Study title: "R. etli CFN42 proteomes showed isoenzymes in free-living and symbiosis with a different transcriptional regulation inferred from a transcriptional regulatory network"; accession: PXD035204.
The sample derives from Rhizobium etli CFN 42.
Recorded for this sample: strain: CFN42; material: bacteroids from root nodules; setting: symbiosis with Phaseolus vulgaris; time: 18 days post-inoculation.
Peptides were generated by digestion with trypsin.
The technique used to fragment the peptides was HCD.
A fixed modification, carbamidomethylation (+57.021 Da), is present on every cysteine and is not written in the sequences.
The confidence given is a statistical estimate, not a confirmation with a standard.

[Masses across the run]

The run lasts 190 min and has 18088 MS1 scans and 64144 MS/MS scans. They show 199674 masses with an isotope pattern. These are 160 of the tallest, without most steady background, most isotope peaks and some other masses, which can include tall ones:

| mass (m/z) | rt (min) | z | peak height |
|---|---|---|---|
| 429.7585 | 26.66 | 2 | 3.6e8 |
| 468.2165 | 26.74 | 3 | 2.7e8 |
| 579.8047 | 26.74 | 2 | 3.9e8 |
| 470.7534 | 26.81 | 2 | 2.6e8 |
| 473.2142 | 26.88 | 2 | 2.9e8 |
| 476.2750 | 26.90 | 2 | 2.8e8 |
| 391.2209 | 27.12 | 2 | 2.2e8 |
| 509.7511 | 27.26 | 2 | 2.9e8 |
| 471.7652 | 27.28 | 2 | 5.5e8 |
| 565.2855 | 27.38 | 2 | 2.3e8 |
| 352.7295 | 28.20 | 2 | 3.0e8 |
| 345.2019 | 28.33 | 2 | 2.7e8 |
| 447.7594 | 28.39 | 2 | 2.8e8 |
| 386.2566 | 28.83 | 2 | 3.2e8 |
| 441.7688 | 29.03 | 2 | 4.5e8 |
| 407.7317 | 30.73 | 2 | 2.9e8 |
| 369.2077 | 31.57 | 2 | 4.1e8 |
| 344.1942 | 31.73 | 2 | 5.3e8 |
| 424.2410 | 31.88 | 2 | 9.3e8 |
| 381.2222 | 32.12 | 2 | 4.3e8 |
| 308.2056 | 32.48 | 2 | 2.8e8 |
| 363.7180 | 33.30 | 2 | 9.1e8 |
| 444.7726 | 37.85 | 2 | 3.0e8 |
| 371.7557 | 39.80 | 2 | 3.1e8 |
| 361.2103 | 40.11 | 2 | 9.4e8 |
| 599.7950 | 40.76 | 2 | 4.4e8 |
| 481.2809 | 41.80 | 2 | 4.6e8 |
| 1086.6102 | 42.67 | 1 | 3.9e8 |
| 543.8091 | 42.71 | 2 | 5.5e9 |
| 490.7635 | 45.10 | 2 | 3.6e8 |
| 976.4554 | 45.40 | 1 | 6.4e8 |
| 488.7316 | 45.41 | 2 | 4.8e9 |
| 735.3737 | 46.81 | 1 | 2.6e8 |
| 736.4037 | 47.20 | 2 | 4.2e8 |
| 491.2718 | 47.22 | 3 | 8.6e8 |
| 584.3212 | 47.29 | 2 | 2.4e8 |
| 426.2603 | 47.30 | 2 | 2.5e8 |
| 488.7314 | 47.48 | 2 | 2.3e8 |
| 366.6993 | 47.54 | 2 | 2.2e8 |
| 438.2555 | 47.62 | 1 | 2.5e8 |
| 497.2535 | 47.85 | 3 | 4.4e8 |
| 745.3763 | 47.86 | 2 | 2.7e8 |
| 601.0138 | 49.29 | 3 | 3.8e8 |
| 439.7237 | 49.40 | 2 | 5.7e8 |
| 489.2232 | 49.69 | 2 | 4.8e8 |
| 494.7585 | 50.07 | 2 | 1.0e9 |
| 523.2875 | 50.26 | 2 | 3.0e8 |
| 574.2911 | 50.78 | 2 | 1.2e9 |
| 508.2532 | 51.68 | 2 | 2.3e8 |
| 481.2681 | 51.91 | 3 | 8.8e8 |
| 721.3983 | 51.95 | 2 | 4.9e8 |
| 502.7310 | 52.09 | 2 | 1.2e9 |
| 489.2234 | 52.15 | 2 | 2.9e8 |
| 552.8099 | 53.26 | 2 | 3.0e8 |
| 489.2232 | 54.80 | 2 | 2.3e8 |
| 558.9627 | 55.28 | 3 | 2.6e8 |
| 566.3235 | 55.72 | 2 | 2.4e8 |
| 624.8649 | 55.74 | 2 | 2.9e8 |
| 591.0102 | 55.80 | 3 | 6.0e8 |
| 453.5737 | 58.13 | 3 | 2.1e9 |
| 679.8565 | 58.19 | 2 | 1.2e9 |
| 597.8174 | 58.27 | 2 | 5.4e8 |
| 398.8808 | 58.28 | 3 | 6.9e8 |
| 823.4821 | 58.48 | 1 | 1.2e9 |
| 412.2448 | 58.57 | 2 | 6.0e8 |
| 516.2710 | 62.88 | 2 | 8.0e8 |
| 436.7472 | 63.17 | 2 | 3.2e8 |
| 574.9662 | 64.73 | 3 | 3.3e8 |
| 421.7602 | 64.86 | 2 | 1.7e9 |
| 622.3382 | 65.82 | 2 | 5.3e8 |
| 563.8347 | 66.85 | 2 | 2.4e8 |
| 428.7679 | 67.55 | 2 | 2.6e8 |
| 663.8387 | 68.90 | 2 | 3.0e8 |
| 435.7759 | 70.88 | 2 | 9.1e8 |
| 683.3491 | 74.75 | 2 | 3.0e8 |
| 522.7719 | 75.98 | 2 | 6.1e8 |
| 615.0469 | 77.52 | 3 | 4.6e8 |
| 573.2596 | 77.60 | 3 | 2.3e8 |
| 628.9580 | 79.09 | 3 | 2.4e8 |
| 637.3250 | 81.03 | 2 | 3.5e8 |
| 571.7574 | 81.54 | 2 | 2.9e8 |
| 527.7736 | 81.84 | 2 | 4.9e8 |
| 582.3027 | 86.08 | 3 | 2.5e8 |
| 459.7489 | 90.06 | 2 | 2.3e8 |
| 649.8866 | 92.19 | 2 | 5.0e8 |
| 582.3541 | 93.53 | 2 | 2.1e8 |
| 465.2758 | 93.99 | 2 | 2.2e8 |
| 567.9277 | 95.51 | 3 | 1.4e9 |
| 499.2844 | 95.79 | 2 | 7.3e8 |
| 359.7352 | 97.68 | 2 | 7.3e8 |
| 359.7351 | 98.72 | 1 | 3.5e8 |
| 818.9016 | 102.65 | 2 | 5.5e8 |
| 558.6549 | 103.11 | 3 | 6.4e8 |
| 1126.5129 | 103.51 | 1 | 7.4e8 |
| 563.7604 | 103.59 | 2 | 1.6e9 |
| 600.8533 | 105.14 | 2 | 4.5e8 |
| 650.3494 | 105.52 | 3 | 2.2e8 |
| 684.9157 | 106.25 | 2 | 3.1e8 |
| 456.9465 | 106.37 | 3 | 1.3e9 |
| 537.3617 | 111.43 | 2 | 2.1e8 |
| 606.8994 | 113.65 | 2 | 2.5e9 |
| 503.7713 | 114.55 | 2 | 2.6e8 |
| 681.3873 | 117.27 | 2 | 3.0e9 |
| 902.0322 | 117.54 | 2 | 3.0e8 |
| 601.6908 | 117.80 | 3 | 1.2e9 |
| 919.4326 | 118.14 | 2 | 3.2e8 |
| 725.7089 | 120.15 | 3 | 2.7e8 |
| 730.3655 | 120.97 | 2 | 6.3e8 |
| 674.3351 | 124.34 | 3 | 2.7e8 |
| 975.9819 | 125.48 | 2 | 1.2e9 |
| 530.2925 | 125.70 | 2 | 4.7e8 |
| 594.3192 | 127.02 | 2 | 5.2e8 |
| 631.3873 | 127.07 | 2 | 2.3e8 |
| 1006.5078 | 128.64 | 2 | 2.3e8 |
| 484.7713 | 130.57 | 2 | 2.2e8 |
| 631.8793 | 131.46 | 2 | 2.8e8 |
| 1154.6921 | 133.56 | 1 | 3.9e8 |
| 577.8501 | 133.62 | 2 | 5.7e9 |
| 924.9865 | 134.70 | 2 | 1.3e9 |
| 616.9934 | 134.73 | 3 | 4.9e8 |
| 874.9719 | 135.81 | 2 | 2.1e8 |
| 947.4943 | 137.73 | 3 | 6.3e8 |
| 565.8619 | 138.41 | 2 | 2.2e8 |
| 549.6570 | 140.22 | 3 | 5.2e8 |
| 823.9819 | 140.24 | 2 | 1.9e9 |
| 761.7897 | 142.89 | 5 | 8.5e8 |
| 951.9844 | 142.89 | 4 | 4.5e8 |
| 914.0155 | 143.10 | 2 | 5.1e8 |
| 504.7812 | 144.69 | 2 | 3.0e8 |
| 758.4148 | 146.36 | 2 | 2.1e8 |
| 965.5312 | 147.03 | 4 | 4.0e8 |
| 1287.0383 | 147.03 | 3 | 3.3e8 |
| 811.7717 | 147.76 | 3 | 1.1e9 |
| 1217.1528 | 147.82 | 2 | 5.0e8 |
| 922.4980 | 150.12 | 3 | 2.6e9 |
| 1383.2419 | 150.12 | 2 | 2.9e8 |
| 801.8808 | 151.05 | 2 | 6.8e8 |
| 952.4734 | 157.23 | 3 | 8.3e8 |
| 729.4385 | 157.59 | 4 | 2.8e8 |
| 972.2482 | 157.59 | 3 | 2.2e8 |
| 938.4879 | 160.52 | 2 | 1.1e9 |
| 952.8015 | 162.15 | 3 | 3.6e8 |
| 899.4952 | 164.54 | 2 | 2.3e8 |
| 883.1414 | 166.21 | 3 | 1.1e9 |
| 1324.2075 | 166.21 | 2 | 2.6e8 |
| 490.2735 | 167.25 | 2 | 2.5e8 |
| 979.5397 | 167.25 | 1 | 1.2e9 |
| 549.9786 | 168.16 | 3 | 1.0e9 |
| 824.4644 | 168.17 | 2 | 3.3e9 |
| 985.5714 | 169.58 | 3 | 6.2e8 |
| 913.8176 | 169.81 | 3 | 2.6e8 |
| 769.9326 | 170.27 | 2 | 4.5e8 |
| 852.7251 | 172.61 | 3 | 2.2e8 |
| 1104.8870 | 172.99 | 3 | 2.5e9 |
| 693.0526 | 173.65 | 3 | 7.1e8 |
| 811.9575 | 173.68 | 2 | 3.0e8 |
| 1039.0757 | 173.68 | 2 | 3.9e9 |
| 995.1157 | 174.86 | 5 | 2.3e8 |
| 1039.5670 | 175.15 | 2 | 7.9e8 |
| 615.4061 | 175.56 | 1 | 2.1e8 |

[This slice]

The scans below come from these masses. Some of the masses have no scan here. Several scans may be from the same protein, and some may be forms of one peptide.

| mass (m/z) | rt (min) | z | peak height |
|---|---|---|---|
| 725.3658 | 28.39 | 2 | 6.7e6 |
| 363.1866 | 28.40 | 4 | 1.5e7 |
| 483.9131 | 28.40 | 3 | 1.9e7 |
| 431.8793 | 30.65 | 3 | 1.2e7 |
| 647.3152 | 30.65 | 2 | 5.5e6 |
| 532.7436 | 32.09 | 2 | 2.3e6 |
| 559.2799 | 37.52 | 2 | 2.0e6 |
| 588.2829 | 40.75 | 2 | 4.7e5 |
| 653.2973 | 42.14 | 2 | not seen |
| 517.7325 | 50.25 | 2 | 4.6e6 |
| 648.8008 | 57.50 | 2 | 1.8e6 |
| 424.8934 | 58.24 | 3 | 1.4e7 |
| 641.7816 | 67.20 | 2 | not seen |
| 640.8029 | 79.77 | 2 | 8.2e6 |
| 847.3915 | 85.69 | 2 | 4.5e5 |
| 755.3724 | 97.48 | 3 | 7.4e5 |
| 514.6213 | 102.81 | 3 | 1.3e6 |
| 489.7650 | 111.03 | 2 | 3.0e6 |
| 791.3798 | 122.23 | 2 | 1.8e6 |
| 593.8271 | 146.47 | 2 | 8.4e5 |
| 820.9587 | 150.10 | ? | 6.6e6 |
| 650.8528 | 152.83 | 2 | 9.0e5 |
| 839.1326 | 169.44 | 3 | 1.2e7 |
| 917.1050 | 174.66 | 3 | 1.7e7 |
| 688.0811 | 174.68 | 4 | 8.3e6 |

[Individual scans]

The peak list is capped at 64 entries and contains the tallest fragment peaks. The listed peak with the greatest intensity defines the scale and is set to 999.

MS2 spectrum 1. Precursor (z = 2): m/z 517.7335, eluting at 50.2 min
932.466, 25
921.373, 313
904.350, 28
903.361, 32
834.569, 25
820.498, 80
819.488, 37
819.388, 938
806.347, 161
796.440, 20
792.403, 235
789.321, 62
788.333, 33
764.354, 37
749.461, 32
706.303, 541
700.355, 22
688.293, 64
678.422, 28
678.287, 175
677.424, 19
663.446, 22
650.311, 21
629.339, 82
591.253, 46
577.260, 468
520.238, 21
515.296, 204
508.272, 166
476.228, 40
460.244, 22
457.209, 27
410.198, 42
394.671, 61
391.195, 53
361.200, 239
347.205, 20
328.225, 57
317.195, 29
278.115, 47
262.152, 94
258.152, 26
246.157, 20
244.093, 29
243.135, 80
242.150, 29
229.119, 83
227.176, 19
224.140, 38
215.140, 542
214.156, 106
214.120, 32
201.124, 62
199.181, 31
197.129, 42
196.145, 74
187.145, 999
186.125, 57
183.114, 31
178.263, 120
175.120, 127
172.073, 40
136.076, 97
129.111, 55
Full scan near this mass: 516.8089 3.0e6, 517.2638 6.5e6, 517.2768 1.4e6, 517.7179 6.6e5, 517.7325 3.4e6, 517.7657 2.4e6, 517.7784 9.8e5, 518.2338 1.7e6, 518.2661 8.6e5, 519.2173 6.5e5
Identified fragments: 175.120 is y1 | 201.124 is a2 | 229.119 is b2 | 361.200 is y2 | 394.671 is y6-H2O^2 | 476.228 is y3 | 591.253 is y4 | 678.287 is y5 | 788.333 is y6-H2O | 789.321 is y6-NH3 | 806.347 is y6 | 903.361 is y7-H2O | 904.350 is y7-NH3 | 921.373 is y7
Best candidate: IDQSDDWR
How sure: 99%
Protein: Hypothetical conserved protein (RHE_CH04086, Q2K2V7)
Likely co-fragmented peptide: TLLEGEESR (2+), giving 215.140 is b2 | 262.152 is y2 | 328.225 is b3 | 391.195 is y3 | 520.238 is y4 | 577.260 is y5 | 706.303 is y6 | 819.388 is y7 | 932.466 is y8

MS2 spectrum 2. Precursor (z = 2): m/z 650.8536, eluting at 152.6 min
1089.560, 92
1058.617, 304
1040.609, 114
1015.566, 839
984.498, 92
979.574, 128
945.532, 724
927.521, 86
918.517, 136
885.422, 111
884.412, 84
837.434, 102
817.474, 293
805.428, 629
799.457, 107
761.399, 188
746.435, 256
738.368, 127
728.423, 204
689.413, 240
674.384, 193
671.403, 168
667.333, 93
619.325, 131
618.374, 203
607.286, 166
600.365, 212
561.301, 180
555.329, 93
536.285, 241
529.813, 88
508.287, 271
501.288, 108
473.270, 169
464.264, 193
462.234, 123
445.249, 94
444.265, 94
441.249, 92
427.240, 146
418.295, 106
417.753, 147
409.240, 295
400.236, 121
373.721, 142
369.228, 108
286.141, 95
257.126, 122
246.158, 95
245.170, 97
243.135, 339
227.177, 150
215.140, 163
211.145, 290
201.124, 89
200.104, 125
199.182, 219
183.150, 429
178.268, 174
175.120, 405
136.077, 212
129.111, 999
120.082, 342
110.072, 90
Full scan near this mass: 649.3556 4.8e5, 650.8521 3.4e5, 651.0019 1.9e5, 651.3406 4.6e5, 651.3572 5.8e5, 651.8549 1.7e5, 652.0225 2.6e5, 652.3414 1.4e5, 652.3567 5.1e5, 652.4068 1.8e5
Identified fragments: 175.120 is y1 | 246.158 is y2 | 286.141 is b3 | 462.234 is y4 | 508.287 is y9^2 | 561.301 is y5 | 674.384 is y6 | 805.428 is y7 | 918.517 is y8 | 1015.566 is y9
Best candidate: DGIPIMLVSEAR
How sure: 99%
Protein: UPF0434 protein RHE_CH03977 (RHE_CH03977, Q2K364) (or a close relative)

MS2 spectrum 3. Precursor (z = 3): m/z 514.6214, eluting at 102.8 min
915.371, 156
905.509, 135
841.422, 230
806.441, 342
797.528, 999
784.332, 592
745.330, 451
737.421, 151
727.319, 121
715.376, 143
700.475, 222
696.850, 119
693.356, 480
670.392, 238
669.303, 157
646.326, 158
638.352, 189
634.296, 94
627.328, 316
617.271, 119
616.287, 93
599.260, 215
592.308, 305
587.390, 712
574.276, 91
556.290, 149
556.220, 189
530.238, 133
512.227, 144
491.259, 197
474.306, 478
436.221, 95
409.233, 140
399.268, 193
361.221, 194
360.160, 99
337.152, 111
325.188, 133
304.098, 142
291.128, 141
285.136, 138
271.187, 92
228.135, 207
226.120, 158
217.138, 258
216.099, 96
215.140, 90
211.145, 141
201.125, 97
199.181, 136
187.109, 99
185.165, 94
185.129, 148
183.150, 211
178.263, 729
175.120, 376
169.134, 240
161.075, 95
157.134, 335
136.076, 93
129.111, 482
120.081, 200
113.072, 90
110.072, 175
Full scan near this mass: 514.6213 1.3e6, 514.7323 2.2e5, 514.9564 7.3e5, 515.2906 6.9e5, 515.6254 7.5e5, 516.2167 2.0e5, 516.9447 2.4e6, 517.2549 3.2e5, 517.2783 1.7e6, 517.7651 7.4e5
Identified fragments: 110.072 is H immonium | 120.081 is F immonium | 175.120 is y1 | 285.136 is b2 | 361.221 is y3 | 399.268 is y7^2 | 474.306 is y4 | 512.227 is b5-H2O | 530.238 is b5 | 587.390 is y5 | 599.260 is b6-H2O | 617.271 is b6 | 700.475 is y6 | 727.319 is b7-H2O | 745.330 is b7 | 797.528 is y7
Best candidate: HFGSTSQPLLLSVR
How sure: 99%
Protein: Pyruvate, phosphate dikinase (ppdK, Q2KBH2)
Likely co-fragmented peptide: AIEPQVVITTTTNR (3+), giving 185.129 is b2 | 491.259 is y4 | 592.308 is y5 | 638.352 is b6 | 693.356 is y6 | 737.421 is b7 | 806.441 is y7 | 905.509 is y8

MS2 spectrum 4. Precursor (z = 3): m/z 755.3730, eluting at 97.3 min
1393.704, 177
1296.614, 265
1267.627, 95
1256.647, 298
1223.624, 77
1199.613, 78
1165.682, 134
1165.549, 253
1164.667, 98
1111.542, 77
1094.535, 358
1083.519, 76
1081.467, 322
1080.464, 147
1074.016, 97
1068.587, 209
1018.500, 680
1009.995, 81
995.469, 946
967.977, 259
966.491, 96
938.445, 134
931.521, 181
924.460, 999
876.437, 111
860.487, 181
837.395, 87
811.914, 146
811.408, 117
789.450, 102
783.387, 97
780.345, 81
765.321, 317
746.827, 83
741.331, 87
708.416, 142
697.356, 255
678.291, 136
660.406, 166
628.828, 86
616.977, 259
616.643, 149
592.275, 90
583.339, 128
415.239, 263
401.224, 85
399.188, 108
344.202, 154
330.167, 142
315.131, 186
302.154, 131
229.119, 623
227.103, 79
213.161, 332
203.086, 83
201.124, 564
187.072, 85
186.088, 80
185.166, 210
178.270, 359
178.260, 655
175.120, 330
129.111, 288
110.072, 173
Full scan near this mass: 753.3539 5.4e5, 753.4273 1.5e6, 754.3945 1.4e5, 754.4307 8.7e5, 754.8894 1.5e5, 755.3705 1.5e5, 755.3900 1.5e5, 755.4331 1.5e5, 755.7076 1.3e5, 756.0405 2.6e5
Identified fragments: 110.072 is H immonium | 175.120 is y1 | 187.072 is int(EG) | 201.124 is a2 | 227.103 is int(PE) | 229.119 is b2 | 330.167 is b3 | 399.188 is b4-H2O | 592.275 is int(PEDIH) | 628.828 is y12^2 | 660.406 is y6 | 697.356 is y13^2 | 789.450 is y7 | 811.408 is y15^2 | 811.914 is y15^2 13C | 860.487 is y8 | 924.460 is y17^2 | 931.521 is y9 | 967.977 is y18^2 | 1009.995 is y19-NH3^2 | 1018.500 is y19^2 | 1068.587 is y10 | 1074.016 is y20-H2O^2 | 1256.647 is y12 | 1393.704 is y13
Best candidate: VETSPEDIHGMHAAEGILTTR
How sure: 99%
Protein: Pyruvate, phosphate dikinase (ppdK, Q2KBH2)

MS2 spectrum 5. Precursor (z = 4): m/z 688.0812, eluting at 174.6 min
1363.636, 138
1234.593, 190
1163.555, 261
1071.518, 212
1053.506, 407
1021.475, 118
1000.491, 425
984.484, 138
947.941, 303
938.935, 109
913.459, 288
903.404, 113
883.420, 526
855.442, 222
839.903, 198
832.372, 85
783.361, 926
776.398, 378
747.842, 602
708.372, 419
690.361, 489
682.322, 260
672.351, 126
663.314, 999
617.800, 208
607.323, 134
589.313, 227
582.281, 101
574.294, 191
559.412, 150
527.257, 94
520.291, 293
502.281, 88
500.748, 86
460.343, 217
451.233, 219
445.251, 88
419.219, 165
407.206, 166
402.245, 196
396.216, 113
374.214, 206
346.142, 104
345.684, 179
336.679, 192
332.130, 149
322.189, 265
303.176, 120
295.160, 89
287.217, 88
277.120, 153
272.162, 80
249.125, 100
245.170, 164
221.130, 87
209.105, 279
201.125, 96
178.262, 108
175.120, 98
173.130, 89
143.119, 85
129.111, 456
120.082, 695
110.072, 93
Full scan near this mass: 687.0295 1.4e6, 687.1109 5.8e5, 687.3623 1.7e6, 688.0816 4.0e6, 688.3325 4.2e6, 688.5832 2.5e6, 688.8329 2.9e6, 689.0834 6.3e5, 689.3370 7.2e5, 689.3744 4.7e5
Identified fragments: 110.072 is H immonium | 120.082 is F immonium | 173.130 is int(IS-CO) | 175.120 is y1 | 201.125 is int(IS) | 209.105 is b2 | 221.130 is int(TF-CO) | 249.125 is int(TF) | 272.162 is int(SLA) | 277.120 is int(FE) | 295.160 is b6-H2O^2 | 322.189 is y2 | 332.130 is int(AME) | 345.684 is b7-H2O^2 | 407.206 is b4 | 419.219 is b8-H2O^2 | 451.233 is y3 | 500.748 is y8^2 | 502.281 is b5-H2O | 520.291 is b5 | 527.257 is b10-H2O^2 | 582.281 is y9^2 | 589.313 is b6-H2O | 607.323 is b6 | 617.800 is y10^2 | 663.314 is y5 | 682.322 is y11^2 | 690.361 is b7-H2O | 708.372 is b7 | 747.842 is y12^2 | 776.398 is y6 | 783.361 is y13^2 | 839.903 is y14^2 | 855.442 is b8 | 883.420 is y15^2 | 913.459 is y7 | 938.935 is y16-H2O^2 | 947.941 is y16^2 | 984.484 is b9 | 1000.491 is y8 | 1021.475 is y17^2 | 1053.506 is b10-H2O | 1071.518 is b10 | 1163.555 is y9 | 1234.593 is y10 | 1363.636 is y11
Best candidate: HAPTISTFESLAMEAYSHLPDEFR
How sure: 99%
Protein: Hypothetical conserved protein (RHE_CH04086, Q2K2V7)

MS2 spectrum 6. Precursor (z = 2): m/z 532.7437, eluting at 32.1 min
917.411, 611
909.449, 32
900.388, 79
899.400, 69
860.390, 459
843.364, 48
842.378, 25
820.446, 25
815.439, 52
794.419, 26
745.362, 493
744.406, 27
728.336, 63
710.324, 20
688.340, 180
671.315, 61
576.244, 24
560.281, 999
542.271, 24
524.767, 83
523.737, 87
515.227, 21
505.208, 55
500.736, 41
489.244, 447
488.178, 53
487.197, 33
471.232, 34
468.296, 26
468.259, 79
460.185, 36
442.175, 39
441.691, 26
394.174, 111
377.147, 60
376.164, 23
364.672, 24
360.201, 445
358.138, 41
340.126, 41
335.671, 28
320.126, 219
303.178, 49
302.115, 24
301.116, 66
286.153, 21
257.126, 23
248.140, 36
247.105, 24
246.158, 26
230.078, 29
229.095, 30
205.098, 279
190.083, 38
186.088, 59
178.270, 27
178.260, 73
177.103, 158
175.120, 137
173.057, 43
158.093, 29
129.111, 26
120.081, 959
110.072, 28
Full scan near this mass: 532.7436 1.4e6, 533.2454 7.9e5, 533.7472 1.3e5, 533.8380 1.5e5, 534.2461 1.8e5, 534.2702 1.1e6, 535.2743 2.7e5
Identified fragments: 120.081 is F immonium | 158.093 is y1-NH3 | 173.057 is int(GD) | 175.120 is y1 | 177.103 is a2 | 186.088 is int(GQ) | 205.098 is b2 | 230.078 is int(GDG) | 246.158 is y2 | 257.126 is int(GQA) | 286.153 is y3-NH3 | 301.116 is int(DGQ) | 302.115 is b3-H2O | 303.178 is y3 | 320.126 is b3 | 335.671 is y7-H2O^2 | 358.138 is int(GDGQ) | 360.201 is y4 | 364.672 is y8-NH3^2 | 377.147 is b4 | 471.232 is y5-H2O | 487.197 is b5-H2O | 488.178 is b5-NH3 | 489.244 is y5 | 505.208 is b5 | 523.737 is parent-H2O^2 | 542.271 is y6-H2O | 560.281 is y6 | 576.244 is b6 | 671.315 is y7-NH3 | 688.340 is y7 | 728.336 is y8-NH3 | 745.362 is y8 | 842.378 is y9-H2O | 843.364 is y9-NH3 | 860.390 is y9 | 899.400 is y10-H2O | 900.388 is y10-NH3 | 917.411 is y10
Best candidate: FGDGQAEGGAR
How sure: 99%
Protein: Pyruvate, phosphate dikinase (ppdK, Q2KBH2)

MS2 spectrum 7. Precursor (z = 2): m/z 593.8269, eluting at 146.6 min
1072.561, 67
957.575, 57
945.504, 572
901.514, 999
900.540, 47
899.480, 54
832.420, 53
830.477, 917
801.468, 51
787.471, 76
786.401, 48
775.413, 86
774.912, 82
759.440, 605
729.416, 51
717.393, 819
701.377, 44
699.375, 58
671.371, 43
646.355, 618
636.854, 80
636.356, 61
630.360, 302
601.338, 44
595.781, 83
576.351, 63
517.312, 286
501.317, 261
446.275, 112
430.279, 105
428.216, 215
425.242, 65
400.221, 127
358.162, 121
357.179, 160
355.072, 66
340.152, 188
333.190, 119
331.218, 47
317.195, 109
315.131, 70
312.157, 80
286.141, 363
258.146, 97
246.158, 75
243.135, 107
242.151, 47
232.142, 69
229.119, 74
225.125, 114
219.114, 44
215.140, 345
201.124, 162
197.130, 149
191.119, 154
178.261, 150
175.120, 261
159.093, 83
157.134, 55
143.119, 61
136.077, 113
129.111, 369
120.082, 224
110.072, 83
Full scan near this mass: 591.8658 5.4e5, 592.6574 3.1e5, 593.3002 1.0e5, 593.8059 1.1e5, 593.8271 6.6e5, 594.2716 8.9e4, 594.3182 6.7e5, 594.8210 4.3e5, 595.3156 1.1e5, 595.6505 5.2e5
Identified fragments: 175.120 is y1 | 197.130 is int(IT-H2O) | 215.140 is int(IT) | 225.125 is int(IE-H2O) | 232.142 is y2 | 242.151 is int(GIA) | 243.135 is int(IE) | 258.146 is a3 | 286.141 is b3 | 333.190 is y3 | 357.179 is b4 | 400.221 is a5 | 428.216 is b5 | 446.275 is y4 | 517.312 is y5 | 646.355 is y6 | 759.440 is y7 | 830.477 is y8 | 901.514 is y9
Best candidate: DGIAAIEAITGR
How sure: 99%
Protein: Pyruvate, phosphate dikinase (ppdK, Q2KBH2)

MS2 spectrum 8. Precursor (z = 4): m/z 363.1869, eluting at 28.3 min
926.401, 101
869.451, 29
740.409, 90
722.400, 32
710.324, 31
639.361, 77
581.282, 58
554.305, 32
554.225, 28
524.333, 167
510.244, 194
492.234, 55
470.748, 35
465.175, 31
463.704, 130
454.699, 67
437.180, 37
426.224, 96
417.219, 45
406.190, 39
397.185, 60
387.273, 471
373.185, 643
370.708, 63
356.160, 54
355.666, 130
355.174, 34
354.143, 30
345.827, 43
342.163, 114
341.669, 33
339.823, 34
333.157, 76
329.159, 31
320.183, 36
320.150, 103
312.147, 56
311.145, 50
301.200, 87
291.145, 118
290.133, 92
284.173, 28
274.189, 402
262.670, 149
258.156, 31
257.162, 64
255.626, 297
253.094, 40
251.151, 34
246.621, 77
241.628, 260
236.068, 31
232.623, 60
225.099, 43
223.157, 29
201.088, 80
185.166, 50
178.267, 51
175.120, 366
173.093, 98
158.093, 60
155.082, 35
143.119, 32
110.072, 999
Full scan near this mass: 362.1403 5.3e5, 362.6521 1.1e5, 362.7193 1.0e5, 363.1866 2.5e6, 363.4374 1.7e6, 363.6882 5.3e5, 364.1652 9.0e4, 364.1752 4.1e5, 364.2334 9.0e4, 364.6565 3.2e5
Identified fragments: 110.072 is H immonium | 158.093 is y1-NH3 | 173.093 is int(AE-CO) | 175.120 is y1 | 201.088 is int(AE) | 223.157 is int(HL-CO) | 225.099 is int(DH-CO) | 246.621 is b4-H2O^2 | 251.151 is int(HL) | 253.094 is int(DH) | 255.626 is b4^2 | 257.162 is y2-NH3 | 258.156 is b2 | 262.670 is y4^2 | 274.189 is y2 | 291.145 is b5^2 | 320.183 is y5^2 | 354.143 is int(TDH) | 355.174 is b3-H2O | 355.666 is b6^2 | 356.160 is b3-NH3 | 370.708 is y6^2 | 373.185 is b3 | 387.273 is y3 | 397.185 is b7-H2O^2 | 406.190 is b7^2 | 426.224 is y7-H2O^2 | 454.699 is b8-H2O^2 | 463.704 is b8^2 | 470.748 is y8^2 | 492.234 is b4-H2O | 510.244 is b4 | 524.333 is y4 | 581.282 is b5 | 639.361 is y5 | 710.324 is b6 | 722.400 is y6-H2O | 740.409 is y6 | 869.451 is y7 | 926.401 is b8
Best candidate: RTDHAETDHLVR
How sure: 99%
Protein: Triosephosphate isomerase (tpiA, Q2K869)

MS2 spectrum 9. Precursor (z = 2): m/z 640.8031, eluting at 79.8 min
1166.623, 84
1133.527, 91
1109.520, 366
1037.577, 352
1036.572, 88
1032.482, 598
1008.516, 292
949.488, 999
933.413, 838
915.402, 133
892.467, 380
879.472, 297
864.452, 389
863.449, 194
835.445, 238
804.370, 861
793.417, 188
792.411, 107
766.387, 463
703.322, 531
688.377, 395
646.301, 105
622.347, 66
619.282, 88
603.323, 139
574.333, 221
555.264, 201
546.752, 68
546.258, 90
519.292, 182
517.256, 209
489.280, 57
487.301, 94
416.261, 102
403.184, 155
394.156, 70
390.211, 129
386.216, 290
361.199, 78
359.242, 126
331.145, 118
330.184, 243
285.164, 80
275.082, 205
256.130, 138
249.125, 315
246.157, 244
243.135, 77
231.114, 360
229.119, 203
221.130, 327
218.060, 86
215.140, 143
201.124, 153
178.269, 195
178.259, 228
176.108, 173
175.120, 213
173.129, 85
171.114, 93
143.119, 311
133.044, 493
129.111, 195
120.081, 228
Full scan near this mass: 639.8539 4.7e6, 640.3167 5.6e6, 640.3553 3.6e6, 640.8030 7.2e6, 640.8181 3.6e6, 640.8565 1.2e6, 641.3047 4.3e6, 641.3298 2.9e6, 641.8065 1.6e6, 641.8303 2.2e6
Identified fragments: 120.081 is F immonium | 175.120 is y1 | 221.130 is a2 | 231.114 is b2-H2O | 249.125 is b2 | 330.184 is b3-H2O | 386.216 is y3 | 517.256 is y4 | 646.301 is y5 | 703.322 is y6 | 804.370 is y7 | 915.402 is y8-H2O | 933.413 is y8 | 1032.482 is y9 | 1133.527 is y10
Best candidate: FTVETGEMPNR
How sure: 99%
Protein: Hypothetical conserved protein (RHE_CH04086, Q2K2V7)
Likely co-fragmented peptide: GLCGGFNSQIAR (2+), giving 171.114 is b2 | 246.157 is y2 | 331.145 is b3 | 359.242 is y3 | 487.301 is y4 | 574.333 is y5 | 688.377 is y6 | 835.445 is y7 | 892.467 is y8 | 949.488 is y9 | 1109.520 is y10

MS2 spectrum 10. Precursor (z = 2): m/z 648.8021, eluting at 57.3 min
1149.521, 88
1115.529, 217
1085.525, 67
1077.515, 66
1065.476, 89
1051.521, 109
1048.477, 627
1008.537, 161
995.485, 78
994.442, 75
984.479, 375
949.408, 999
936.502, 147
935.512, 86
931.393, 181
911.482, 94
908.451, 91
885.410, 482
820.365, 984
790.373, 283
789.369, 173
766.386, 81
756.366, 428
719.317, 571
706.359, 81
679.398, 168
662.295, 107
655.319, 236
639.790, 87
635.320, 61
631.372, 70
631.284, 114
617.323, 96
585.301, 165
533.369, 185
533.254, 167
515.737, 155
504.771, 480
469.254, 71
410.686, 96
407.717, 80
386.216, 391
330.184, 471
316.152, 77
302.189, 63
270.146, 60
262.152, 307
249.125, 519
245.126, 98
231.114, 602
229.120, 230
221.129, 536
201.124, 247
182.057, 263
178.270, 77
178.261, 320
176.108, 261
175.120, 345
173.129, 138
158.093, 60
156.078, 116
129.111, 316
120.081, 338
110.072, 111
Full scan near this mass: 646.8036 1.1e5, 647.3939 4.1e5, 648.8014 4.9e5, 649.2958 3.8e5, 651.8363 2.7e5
Compared with scan 9, the neutral mass is about 16.00 Da heavier. Shared peaks include that scan's b2, y1 and y3. Moved by the same mass: that scan's y4 to 533.254, y5 to 662.295, y6 to 719.317, y7 to 820.365, y8 to 949.408.
Identified fragments: 120.081 is F immonium | 158.093 is y1-NH3 | 173.129 is int(TV-CO) | 175.120 is y1 | 201.124 is int(TV) | 221.129 is a2 | 229.120 is int(VE) | 231.114 is b2-H2O | 249.125 is b2 | 330.184 is b3-H2O | 386.216 is y3 | 410.686 is y7^2 | 469.254 is y4-CH4SO | 515.737 is y9-H2O^2 | 533.254 is y4 | 639.790 is parent-H2O^2 | 655.319 is y6-CH4SO | 662.295 is y5 | 719.317 is y6 | 756.366 is y7-CH4SO | 820.365 is y7 | 885.410 is y8-CH4SO | 931.393 is y8-H2O | 949.408 is y8 | 984.479 is y9-CH4SO | 1048.477 is y9 | 1085.525 is y10-CH4SO | 1149.521 is y10
Best candidate: FTVETGEM(+15.99)PNR
How sure: 99%
Protein: Hypothetical conserved protein (RHE_CH04086, Q2K2V7)

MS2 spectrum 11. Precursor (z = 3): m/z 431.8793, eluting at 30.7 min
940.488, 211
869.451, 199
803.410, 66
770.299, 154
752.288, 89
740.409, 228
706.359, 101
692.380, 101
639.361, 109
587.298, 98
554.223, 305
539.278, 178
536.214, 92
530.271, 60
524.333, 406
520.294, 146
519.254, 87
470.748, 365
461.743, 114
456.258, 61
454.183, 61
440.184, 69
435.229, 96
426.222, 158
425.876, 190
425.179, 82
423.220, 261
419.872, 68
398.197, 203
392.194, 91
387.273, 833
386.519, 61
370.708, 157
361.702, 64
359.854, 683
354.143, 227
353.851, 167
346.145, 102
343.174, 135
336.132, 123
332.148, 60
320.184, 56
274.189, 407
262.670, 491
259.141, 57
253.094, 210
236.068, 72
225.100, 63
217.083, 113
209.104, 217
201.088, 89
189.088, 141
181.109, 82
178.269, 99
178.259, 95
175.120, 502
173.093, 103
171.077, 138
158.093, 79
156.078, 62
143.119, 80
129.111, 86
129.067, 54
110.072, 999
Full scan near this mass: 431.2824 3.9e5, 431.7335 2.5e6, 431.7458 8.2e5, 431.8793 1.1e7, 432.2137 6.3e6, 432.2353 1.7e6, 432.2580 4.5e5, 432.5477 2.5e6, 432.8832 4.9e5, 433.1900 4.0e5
Against scan 8, the neutral mass is about 156.10 Da lighter. Recurring here: that scan's y4, y4^2, y5, y5^2, y6, y6^2, y7 and y8^2. Moved by the same mass: scan 8's b3 to 217.083 (b2 here), b4 to 354.143 (b3 here), b5 to 425.179 (b4 here), b6 to 554.223 (b5 here), b8 to 770.299 (b7 here).
Identified fragments: 110.072 is H immonium | 158.093 is y1-NH3 | 173.093 is int(AE-CO) | 175.120 is y1 | 181.109 is int(HA-CO) | 189.088 is a2 | 201.088 is int(AE) | 209.104 is int(HA) | 217.083 is b2 | 225.100 is int(DH-CO) | 253.094 is int(DH) | 262.670 is y4^2 | 274.189 is y2 | 320.184 is y5^2 | 336.132 is b3-H2O | 354.143 is b3 | 359.854 is y9^3 | 361.702 is y6-H2O^2 | 370.708 is y6^2 | 387.273 is y3 | 398.197 is y10^3 | 425.179 is b4 | 425.876 is parent-H2O^3 | 426.222 is y7-H2O^2 | 435.229 is y7^2 | 454.183 is b8^2 | 461.743 is y8-H2O^2 | 470.748 is y8^2 | 524.333 is y4 | 530.271 is y9-H2O^2 | 536.214 is b5-H2O | 539.278 is y9^2 | 554.223 is b5 | 639.361 is y5 | 740.409 is y6 | 752.288 is b7-H2O | 770.299 is b7 | 869.451 is y7 | 940.488 is y8
Best candidate: TDHAETDHLVR
How sure: 99%
Protein: Triosephosphate isomerase (tpiA, Q2K869)

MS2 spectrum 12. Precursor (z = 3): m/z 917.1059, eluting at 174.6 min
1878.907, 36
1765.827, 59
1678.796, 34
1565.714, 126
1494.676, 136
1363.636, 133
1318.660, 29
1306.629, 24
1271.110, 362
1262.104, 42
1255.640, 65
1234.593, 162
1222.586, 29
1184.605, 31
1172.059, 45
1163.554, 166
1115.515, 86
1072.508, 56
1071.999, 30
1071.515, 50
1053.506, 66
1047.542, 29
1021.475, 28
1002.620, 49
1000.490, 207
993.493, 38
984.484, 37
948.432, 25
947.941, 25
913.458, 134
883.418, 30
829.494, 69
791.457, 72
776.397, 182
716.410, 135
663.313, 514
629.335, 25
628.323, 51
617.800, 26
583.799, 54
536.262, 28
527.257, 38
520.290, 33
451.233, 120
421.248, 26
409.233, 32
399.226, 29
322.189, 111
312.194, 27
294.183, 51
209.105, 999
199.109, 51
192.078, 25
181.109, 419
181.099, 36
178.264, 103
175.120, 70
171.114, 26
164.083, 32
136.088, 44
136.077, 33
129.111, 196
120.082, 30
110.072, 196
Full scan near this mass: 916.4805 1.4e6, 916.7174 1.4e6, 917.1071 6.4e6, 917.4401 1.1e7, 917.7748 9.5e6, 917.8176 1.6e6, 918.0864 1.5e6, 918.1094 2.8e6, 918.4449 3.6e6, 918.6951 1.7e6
The same neutral mass as scan 5, in a different charge state and at about the same time. Recurring here: that scan's y8, y9, y10, y10^2, y11, y15^2, y16^2 and y17^2.
Identified fragments: 110.072 is H immonium | 120.082 is F immonium | 136.077 is Y immonium | 171.114 is int(PT-CO) | 175.120 is y1 | 181.099 is int(PT-H2O) | 181.109 is a2 | 199.109 is int(PT) | 209.105 is b2 | 294.183 is int(PTI-H2O) | 312.194 is int(PTI) | 322.189 is y2 | 399.226 is int(PTIS) | 451.233 is y3 | 520.290 is b5 | 527.257 is b10-H2O^2 | 536.262 is b10^2 | 583.799 is b11-H2O^2 | 617.800 is y10^2 | 628.323 is b12^2 | 663.313 is y5 | 776.397 is y6 | 883.418 is y15^2 | 913.458 is y7 | 947.941 is y16^2 | 984.484 is b9 | 1000.490 is y8 | 1021.475 is y17^2 | 1053.506 is b10-H2O | 1071.515 is b10 | 1071.999 is y18^2 | 1072.508 is y18^2 13C | 1115.515 is y19^2 | 1163.554 is y9 | 1172.059 is y20^2 | 1184.605 is b11 | 1222.586 is y21^2 | 1234.593 is y10 | 1255.640 is b12 | 1262.104 is y22-H2O^2 | 1271.110 is y22^2 | 1306.629 is y23^2 | 1363.636 is y11 | 1494.676 is y12 | 1565.714 is y13 | 1678.796 is y14 | 1765.827 is y15
Best candidate: HAPTISTFESLAMEAYSHLPDEFR
How sure: 99%
Protein: Hypothetical conserved protein (RHE_CH04086, Q2K2V7)

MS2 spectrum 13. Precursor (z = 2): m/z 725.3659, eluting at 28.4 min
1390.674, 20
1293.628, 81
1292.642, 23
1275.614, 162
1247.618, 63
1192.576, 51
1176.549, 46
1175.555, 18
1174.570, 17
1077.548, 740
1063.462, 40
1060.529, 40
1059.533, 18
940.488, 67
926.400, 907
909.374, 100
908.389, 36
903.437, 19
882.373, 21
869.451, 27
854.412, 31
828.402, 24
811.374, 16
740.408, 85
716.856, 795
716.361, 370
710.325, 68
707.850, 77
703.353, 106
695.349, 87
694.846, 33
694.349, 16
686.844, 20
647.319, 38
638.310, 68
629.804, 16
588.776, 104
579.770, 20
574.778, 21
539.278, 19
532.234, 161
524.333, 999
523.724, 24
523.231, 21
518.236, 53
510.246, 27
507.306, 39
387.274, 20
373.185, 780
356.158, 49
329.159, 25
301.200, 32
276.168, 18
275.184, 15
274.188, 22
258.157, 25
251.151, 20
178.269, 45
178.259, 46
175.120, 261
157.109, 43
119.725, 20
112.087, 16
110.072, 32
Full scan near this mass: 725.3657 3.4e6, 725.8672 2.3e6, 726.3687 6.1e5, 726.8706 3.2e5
The same neutral mass as scan 8, at another charge and at about the same time. Recurring here: scan 8's b6, b8, y1, y2, y3, y4, y6 and y7.
Identified fragments: 110.072 is H immonium | 112.087 is R-NH3 immonium | 157.109 is y1-H2O | 175.120 is y1 | 251.151 is int(HL) | 258.157 is b2 | 274.188 is y2 | 356.158 is b3-NH3 | 373.185 is b3 | 387.274 is y3 | 507.306 is y4-NH3 | 510.246 is b4 | 523.231 is b9-H2O^2 | 523.724 is b9-NH3^2 | 524.333 is y4 | 532.234 is b9^2 | 539.278 is y9^2 | 579.770 is b10-H2O^2 | 588.776 is b10^2 | 638.310 is b11^2 | 647.319 is y11^2 | 710.325 is b6 | 716.361 is parent-H2O^2 | 716.856 is parent-NH3^2 | 740.408 is y6 | 811.374 is b7 | 869.451 is y7 | 908.389 is b8-H2O | 909.374 is b8-NH3 | 926.400 is b8 | 940.488 is y8 | 1059.533 is y9-H2O | 1060.529 is y9-NH3 | 1063.462 is b9 | 1077.548 is y9 | 1174.570 is y10-H2O | 1175.555 is y10-NH3 | 1176.549 is b10 | 1192.576 is y10 | 1247.618 is a11 | 1275.614 is b11 | 1293.628 is y11
Best candidate: RTDHAETDHLVR
How sure: 99%
Protein: Triosephosphate isomerase (tpiA, Q2K869)

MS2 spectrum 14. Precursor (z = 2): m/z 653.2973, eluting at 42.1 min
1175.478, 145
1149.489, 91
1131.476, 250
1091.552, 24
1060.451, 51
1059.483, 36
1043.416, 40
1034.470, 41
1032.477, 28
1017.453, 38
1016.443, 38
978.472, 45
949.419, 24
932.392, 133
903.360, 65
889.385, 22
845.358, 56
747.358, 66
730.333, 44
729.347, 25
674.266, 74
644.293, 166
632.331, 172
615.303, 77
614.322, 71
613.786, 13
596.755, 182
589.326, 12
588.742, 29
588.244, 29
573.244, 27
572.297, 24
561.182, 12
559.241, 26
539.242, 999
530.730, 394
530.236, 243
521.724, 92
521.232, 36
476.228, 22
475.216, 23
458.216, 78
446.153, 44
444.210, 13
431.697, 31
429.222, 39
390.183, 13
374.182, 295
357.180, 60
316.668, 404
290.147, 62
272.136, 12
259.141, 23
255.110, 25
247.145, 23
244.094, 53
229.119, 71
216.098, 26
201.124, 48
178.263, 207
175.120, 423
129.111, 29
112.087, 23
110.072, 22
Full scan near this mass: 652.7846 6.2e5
Compared with scan 1, this peptide measures about 271.13 Da heavier. Recurring here: scan 1's b2 and y1. Shifted by that mass: that scan's y2 to 632.331 (y4 here), y3 to 747.358 (y5 here), y5 to 949.419 (y7 here).
Identified fragments: 112.087 is R-NH3 immonium | 175.120 is y1 | 201.124 is a2 | 216.098 is int(QS) | 229.119 is b2 | 244.094 is int(DQ) | 272.136 is y2-H2O | 290.147 is y2 | 357.180 is b3 | 374.182 is y5^2 | 429.222 is y3-NH3 | 431.697 is y6^2 | 444.210 is b4 | 446.153 is int(DQSD) | 458.216 is int(DWR) | 475.216 is y7^2 | 530.236 is y8-H2O^2 | 530.730 is y8-NH3^2 | 539.242 is y8^2 | 559.241 is b5 | 573.244 is int(DDWR) | 588.244 is y9-NH3^2 | 588.742 is y9-NH3^2 13C | 596.755 is y9^2 | 614.322 is y4-H2O | 615.303 is y4-NH3 | 632.331 is y4 | 644.293 is parent-H2O^2 | 674.266 is b6 | 729.347 is y5-H2O | 730.333 is y5-NH3 | 747.358 is y5 | 845.358 is y6-NH3 | 932.392 is y7-NH3 | 949.419 is y7 | 1016.443 is b8 | 1017.453 is b8 13C | 1060.451 is y8-NH3 | 1131.476 is b9 | 1175.478 is y9-NH3
Best candidate: IDQSDDWRDR
How sure: 99%
Protein: Hypothetical conserved protein (RHE_CH04086, Q2K2V7)

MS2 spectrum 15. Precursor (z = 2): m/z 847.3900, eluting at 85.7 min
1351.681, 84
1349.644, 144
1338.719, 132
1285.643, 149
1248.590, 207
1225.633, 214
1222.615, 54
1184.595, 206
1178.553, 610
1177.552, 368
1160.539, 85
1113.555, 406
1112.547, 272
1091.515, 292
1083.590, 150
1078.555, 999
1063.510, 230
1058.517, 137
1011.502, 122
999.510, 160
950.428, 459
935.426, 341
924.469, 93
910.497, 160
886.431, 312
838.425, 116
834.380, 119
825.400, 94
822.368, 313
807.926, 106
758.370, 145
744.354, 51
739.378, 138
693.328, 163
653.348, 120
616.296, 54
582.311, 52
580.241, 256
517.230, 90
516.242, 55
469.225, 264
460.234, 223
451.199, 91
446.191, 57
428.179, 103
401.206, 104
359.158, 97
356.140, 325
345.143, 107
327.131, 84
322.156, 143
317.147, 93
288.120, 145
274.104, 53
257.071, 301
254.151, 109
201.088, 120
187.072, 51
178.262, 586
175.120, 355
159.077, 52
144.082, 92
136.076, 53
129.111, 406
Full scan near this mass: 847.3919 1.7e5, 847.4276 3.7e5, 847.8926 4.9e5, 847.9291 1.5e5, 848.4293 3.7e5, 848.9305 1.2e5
Identified fragments: 159.077 is b2 | 175.120 is y1 | 274.104 is int(SGE) | 288.120 is int(GET) | 317.147 is a4 | 322.156 is y2 | 327.131 is b4-H2O | 345.143 is b4 | 359.158 is int(GETA) | 428.179 is b5-H2O | 446.191 is b5 | 451.199 is y3 | 516.242 is y4-CH4SO | 517.230 is b6 | 580.241 is y4 | 693.328 is y5 | 744.354 is b8 | 758.370 is y6-CH4SO | 822.368 is y6 | 886.431 is y7-CH4SO | 950.428 is y7 | 999.510 is y8-CH4SO | 1063.510 is y8 | 1113.555 is y9-CH4SO | 1160.539 is y9-NH3 | 1177.552 is y9 | 1184.595 is y10-CH4SO | 1248.590 is y10 | 1285.643 is y11-CH4SO | 1349.644 is y11
Best candidate: ASGETANLQEIEEM(+15.99)R
How sure: 99%
Protein: Probable oligopeptide ABC transporter, permease protein (RHE_PE00040, Q2K033)

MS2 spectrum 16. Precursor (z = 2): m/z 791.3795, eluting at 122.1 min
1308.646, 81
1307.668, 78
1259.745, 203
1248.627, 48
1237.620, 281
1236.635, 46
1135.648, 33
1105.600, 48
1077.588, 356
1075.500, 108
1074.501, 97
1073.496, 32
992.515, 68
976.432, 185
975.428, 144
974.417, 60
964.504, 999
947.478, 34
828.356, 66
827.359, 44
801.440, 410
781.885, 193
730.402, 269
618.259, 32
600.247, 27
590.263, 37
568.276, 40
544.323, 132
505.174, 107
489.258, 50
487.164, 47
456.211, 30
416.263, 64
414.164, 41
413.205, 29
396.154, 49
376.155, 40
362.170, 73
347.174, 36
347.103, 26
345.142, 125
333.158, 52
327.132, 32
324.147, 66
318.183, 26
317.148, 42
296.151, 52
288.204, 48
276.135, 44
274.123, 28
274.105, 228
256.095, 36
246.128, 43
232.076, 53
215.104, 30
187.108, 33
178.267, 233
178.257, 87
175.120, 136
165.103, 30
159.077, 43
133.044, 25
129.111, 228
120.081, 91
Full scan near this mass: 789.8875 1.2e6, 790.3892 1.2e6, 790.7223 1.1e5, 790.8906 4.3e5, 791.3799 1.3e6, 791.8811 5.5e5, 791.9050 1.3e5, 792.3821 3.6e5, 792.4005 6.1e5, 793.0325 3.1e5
Identified fragments: 133.044 is C(cam) immonium | 159.077 is b2 | 175.120 is y1 | 232.076 is int(AC) | 246.128 is int(CI-CO) | 256.095 is b3-H2O | 274.105 is b3 | 274.123 is int(CI) | 288.204 is y2 | 317.148 is a4 | 327.132 is b4-H2O | 345.142 is b4 | 347.103 is int(DAC) | 416.263 is y3 | 487.164 is b5-H2O | 505.174 is b5 | 544.323 is y4 | 590.263 is a6 | 600.247 is b6-H2O | 618.259 is b6 | 730.402 is y5 | 801.440 is y6 | 947.478 is y7-NH3 | 964.504 is y7 | 1077.588 is y8 | 1237.620 is y9 | 1308.646 is y10
Best candidate: TGDACIYAWQQIR
How sure: 99%
Protein: Cellulose biosynthesis protein BcsN (NXC12_CH01591, A0AAN1EJE6)

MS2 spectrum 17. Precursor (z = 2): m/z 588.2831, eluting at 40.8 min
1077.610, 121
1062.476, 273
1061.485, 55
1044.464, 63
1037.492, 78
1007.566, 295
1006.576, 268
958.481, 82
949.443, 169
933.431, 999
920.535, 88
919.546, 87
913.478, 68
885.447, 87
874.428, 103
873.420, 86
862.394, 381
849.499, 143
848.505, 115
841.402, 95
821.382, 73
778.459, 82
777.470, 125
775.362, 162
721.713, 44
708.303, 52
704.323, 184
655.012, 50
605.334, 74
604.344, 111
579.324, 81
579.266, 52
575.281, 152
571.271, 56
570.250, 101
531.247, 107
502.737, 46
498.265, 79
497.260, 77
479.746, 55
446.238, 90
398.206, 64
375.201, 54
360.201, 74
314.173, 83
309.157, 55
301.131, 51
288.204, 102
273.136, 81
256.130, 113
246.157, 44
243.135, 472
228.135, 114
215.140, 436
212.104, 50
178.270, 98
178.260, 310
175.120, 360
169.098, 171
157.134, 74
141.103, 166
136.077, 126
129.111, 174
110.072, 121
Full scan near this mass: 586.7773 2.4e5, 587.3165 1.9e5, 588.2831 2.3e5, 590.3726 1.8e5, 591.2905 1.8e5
Identified fragments: 175.120 is y1 | 215.140 is a2 | 243.135 is b2 | 314.173 is b3 | 375.201 is y3 | 446.238 is y4 | 575.281 is y5 | 704.323 is y6 | 775.362 is y7 | 862.394 is y8 | 933.431 is y9 | 1044.464 is y10-H2O | 1062.476 is y10
Best candidate: IEASAEEAAER
How sure: 99%
Protein: Hypothetical conserved protein (RHE_CH04086, Q2K2V7)

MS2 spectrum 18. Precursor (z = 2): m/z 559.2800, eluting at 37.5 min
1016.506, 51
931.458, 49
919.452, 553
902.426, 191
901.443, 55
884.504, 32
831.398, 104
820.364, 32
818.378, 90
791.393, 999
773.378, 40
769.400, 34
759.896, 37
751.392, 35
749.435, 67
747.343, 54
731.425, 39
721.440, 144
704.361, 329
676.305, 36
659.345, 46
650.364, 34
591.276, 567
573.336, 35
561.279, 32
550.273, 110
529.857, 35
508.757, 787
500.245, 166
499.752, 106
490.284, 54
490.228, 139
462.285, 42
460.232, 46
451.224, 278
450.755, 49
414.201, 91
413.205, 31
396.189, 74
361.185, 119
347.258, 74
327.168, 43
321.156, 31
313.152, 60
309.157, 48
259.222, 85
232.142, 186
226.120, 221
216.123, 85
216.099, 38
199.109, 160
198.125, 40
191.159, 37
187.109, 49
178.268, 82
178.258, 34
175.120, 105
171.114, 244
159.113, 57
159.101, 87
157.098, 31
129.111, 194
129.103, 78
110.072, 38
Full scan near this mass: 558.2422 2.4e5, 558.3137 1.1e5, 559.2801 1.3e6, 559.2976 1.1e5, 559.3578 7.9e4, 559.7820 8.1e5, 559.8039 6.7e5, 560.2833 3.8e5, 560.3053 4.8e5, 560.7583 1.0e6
Identified fragments: 171.114 is a2 | 175.120 is y1 | 198.125 is int(PQ-CO) | 199.109 is b2 | 216.099 is int(QS) | 226.120 is int(PQ) | 232.142 is y2 | 309.157 is b3-H2O | 313.152 is int(PQS) | 327.168 is b3 | 361.185 is y3 | 396.189 is b4-H2O | 414.201 is b4 | 451.224 is y8-H2O^2 | 460.232 is y8^2 | 490.228 is y4 | 499.752 is y9-H2O^2 | 500.245 is y9-NH3^2 | 508.757 is y9^2 | 550.273 is parent-H2O^2 | 591.276 is y5 | 704.361 is y6 | 773.378 is y7-H2O | 791.393 is y7 | 901.443 is y8-H2O | 902.426 is y8-NH3 | 919.452 is y8 | 1016.506 is y9
Best candidate: TPQSITEEGR
How sure: 99%
Protein: Pyruvate, phosphate dikinase (ppdK, Q2KBH2)
Likely co-fragmented peptide: SVLAADQGNSR (2+), giving 187.109 is b2 | 561.279 is y5 | 676.305 is y6 | 747.343 is y7 | 818.378 is y8 | 931.458 is y9

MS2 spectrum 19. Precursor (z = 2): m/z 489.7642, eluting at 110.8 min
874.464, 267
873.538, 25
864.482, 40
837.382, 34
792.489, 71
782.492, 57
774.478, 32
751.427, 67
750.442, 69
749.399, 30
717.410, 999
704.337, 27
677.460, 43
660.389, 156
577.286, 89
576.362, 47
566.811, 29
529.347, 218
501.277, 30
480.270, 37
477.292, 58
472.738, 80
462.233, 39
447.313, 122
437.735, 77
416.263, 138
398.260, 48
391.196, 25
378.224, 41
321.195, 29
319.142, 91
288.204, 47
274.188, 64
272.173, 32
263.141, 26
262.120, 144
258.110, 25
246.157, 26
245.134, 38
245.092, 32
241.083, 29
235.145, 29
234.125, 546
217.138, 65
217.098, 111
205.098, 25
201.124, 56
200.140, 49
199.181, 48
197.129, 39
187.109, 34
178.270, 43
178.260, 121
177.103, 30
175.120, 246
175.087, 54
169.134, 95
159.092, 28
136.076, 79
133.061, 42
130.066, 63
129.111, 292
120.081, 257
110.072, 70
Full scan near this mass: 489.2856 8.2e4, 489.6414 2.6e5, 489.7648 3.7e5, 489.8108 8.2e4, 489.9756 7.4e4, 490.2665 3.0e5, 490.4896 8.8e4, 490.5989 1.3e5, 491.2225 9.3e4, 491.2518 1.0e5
Identified fragments: 120.081 is F immonium | 175.120 is y1 | 177.103 is int(FG-CO) | 205.098 is int(FG) | 217.138 is int(MI-CO) | 234.125 is a2 | 245.092 is b2-NH3 | 245.134 is int(MI) | 262.120 is b2 | 288.204 is y2 | 319.142 is b3 | 416.263 is y3 | 529.347 is y4 | 660.389 is y5 | 717.410 is y6 | 864.482 is y7
Best candidate: NFGMIQLR
How sure: 99%
Protein: Cellulose biosynthesis protein BcsN (NXC12_CH01591, A0AAN1EJE6)

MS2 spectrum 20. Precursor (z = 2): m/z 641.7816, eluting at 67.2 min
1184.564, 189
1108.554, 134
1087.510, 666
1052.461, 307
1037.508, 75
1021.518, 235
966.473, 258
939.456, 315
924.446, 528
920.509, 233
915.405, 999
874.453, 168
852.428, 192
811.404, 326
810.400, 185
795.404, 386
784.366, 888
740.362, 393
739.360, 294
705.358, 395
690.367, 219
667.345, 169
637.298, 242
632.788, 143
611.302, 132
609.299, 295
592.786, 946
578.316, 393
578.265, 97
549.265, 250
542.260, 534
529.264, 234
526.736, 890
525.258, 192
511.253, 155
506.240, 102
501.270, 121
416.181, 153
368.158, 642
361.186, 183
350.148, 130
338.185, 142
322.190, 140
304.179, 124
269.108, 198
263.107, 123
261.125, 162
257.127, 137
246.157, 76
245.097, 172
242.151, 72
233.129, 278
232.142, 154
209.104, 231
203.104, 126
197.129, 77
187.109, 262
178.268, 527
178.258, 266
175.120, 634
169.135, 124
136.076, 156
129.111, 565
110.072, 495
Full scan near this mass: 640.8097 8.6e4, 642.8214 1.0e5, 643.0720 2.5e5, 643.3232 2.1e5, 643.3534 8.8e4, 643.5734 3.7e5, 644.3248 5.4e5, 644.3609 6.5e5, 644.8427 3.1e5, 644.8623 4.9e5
Identified fragments: 110.072 is H immonium | 175.120 is y1 | 203.104 is a2 | 350.148 is b3-H2O | 361.186 is y3 | 368.158 is b3 | 526.736 is y8^2 | 637.298 is y5 | 784.366 is y6 | 915.405 is y7 | 1052.461 is y8
Best candidate: TEHMFFEGER
How sure: 99%
Protein: Pyruvate, phosphate dikinase (ppdK, Q2KBH2)
Likely co-fragmented peptide: DVQQAGAICYR (2+), giving 338.185 is y2 | 542.260 is b5 | 611.302 is y4 | 739.360 is y6 | 810.400 is y7

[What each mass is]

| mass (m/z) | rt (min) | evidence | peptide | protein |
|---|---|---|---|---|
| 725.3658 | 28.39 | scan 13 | RTDHAETDHLVR | tpiA |
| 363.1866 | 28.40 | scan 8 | RTDHAETDHLVR | tpiA |
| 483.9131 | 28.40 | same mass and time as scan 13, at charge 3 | RTDHAETDHLVR | tpiA |
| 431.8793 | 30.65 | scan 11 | TDHAETDHLVR | tpiA |
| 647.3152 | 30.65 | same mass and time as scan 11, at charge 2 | TDHAETDHLVR | tpiA |
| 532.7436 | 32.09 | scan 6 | FGDGQAEGGAR | ppdK |
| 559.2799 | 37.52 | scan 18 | TPQSITEEGR | ppdK |
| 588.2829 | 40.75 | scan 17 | IEASAEEAAER | Hypothetical conserved protein (Q2K2V7) |
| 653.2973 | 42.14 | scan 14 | IDQSDDWRDR | Hypothetical conserved protein (Q2K2V7) |
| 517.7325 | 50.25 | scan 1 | IDQSDDWR | Hypothetical conserved protein (Q2K2V7) |
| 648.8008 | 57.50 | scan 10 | FTVETGEM(+15.99)PNR | Hypothetical conserved protein (Q2K2V7) |
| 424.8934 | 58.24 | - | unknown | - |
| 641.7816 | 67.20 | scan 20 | TEHMFFEGER | ppdK |
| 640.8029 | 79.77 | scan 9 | FTVETGEMPNR | Hypothetical conserved protein (Q2K2V7) |
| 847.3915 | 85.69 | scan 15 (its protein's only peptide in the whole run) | ASGETANLQEIEEM(+15.99)R | Probable oligopeptide ABC transporter, permease protein (Q2K033) (rests on one peptide) |
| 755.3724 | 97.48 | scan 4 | VETSPEDIHGMHAAEGILTTR | ppdK |
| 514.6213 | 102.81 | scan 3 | HFGSTSQPLLLSVR | ppdK |
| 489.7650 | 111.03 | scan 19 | NFGMIQLR | Cellulose biosynthesis protein BcsN (A0AAN1EJE6) |
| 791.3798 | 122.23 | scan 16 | TGDACIYAWQQIR | Cellulose biosynthesis protein BcsN (A0AAN1EJE6) |
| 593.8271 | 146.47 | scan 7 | DGIAAIEAITGR | ppdK |
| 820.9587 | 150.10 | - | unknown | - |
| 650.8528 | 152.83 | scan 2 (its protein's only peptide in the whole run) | DGIPIMLVSEAR | RHE_CH03977 (or a close relative) (rests on one peptide) |
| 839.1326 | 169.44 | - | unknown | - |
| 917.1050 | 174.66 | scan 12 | HAPTISTFESLAMEAYSHLPDEFR | Hypothetical conserved protein (Q2K2V7) |
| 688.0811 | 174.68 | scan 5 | HAPTISTFESLAMEAYSHLPDEFR | Hypothetical conserved protein (Q2K2V7) |

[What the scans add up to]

- Scans 1, 5, 9, 10, 12, 14 and 17: 5 peptides of Hypothetical conserved protein (RHE_CH04086, Q2K2V7). These scans cover residues 4-37, 80-90 and 135-145 of its 145 residues.
- Scans 3, 4, 6, 7, 18 and 20: 6 peptides of Pyruvate, phosphate dikinase (ppdK, Q2KBH2). These scans cover residues 8-18, 71-96, 290-299, 442-462 and 575-584 of its 888 residues.
- Scans 8, 11 and 13: 2 peptides of Triosephosphate isomerase (tpiA, Q2K869). These scans cover residues 103-114 of its 256 residues.
- Scans 16 and 19: 2 peptides of Cellulose biosynthesis protein BcsN (NXC12_CH01591, A0AAN1EJE6). These scans cover residues 143-155 and 166-173 of its 326 residues.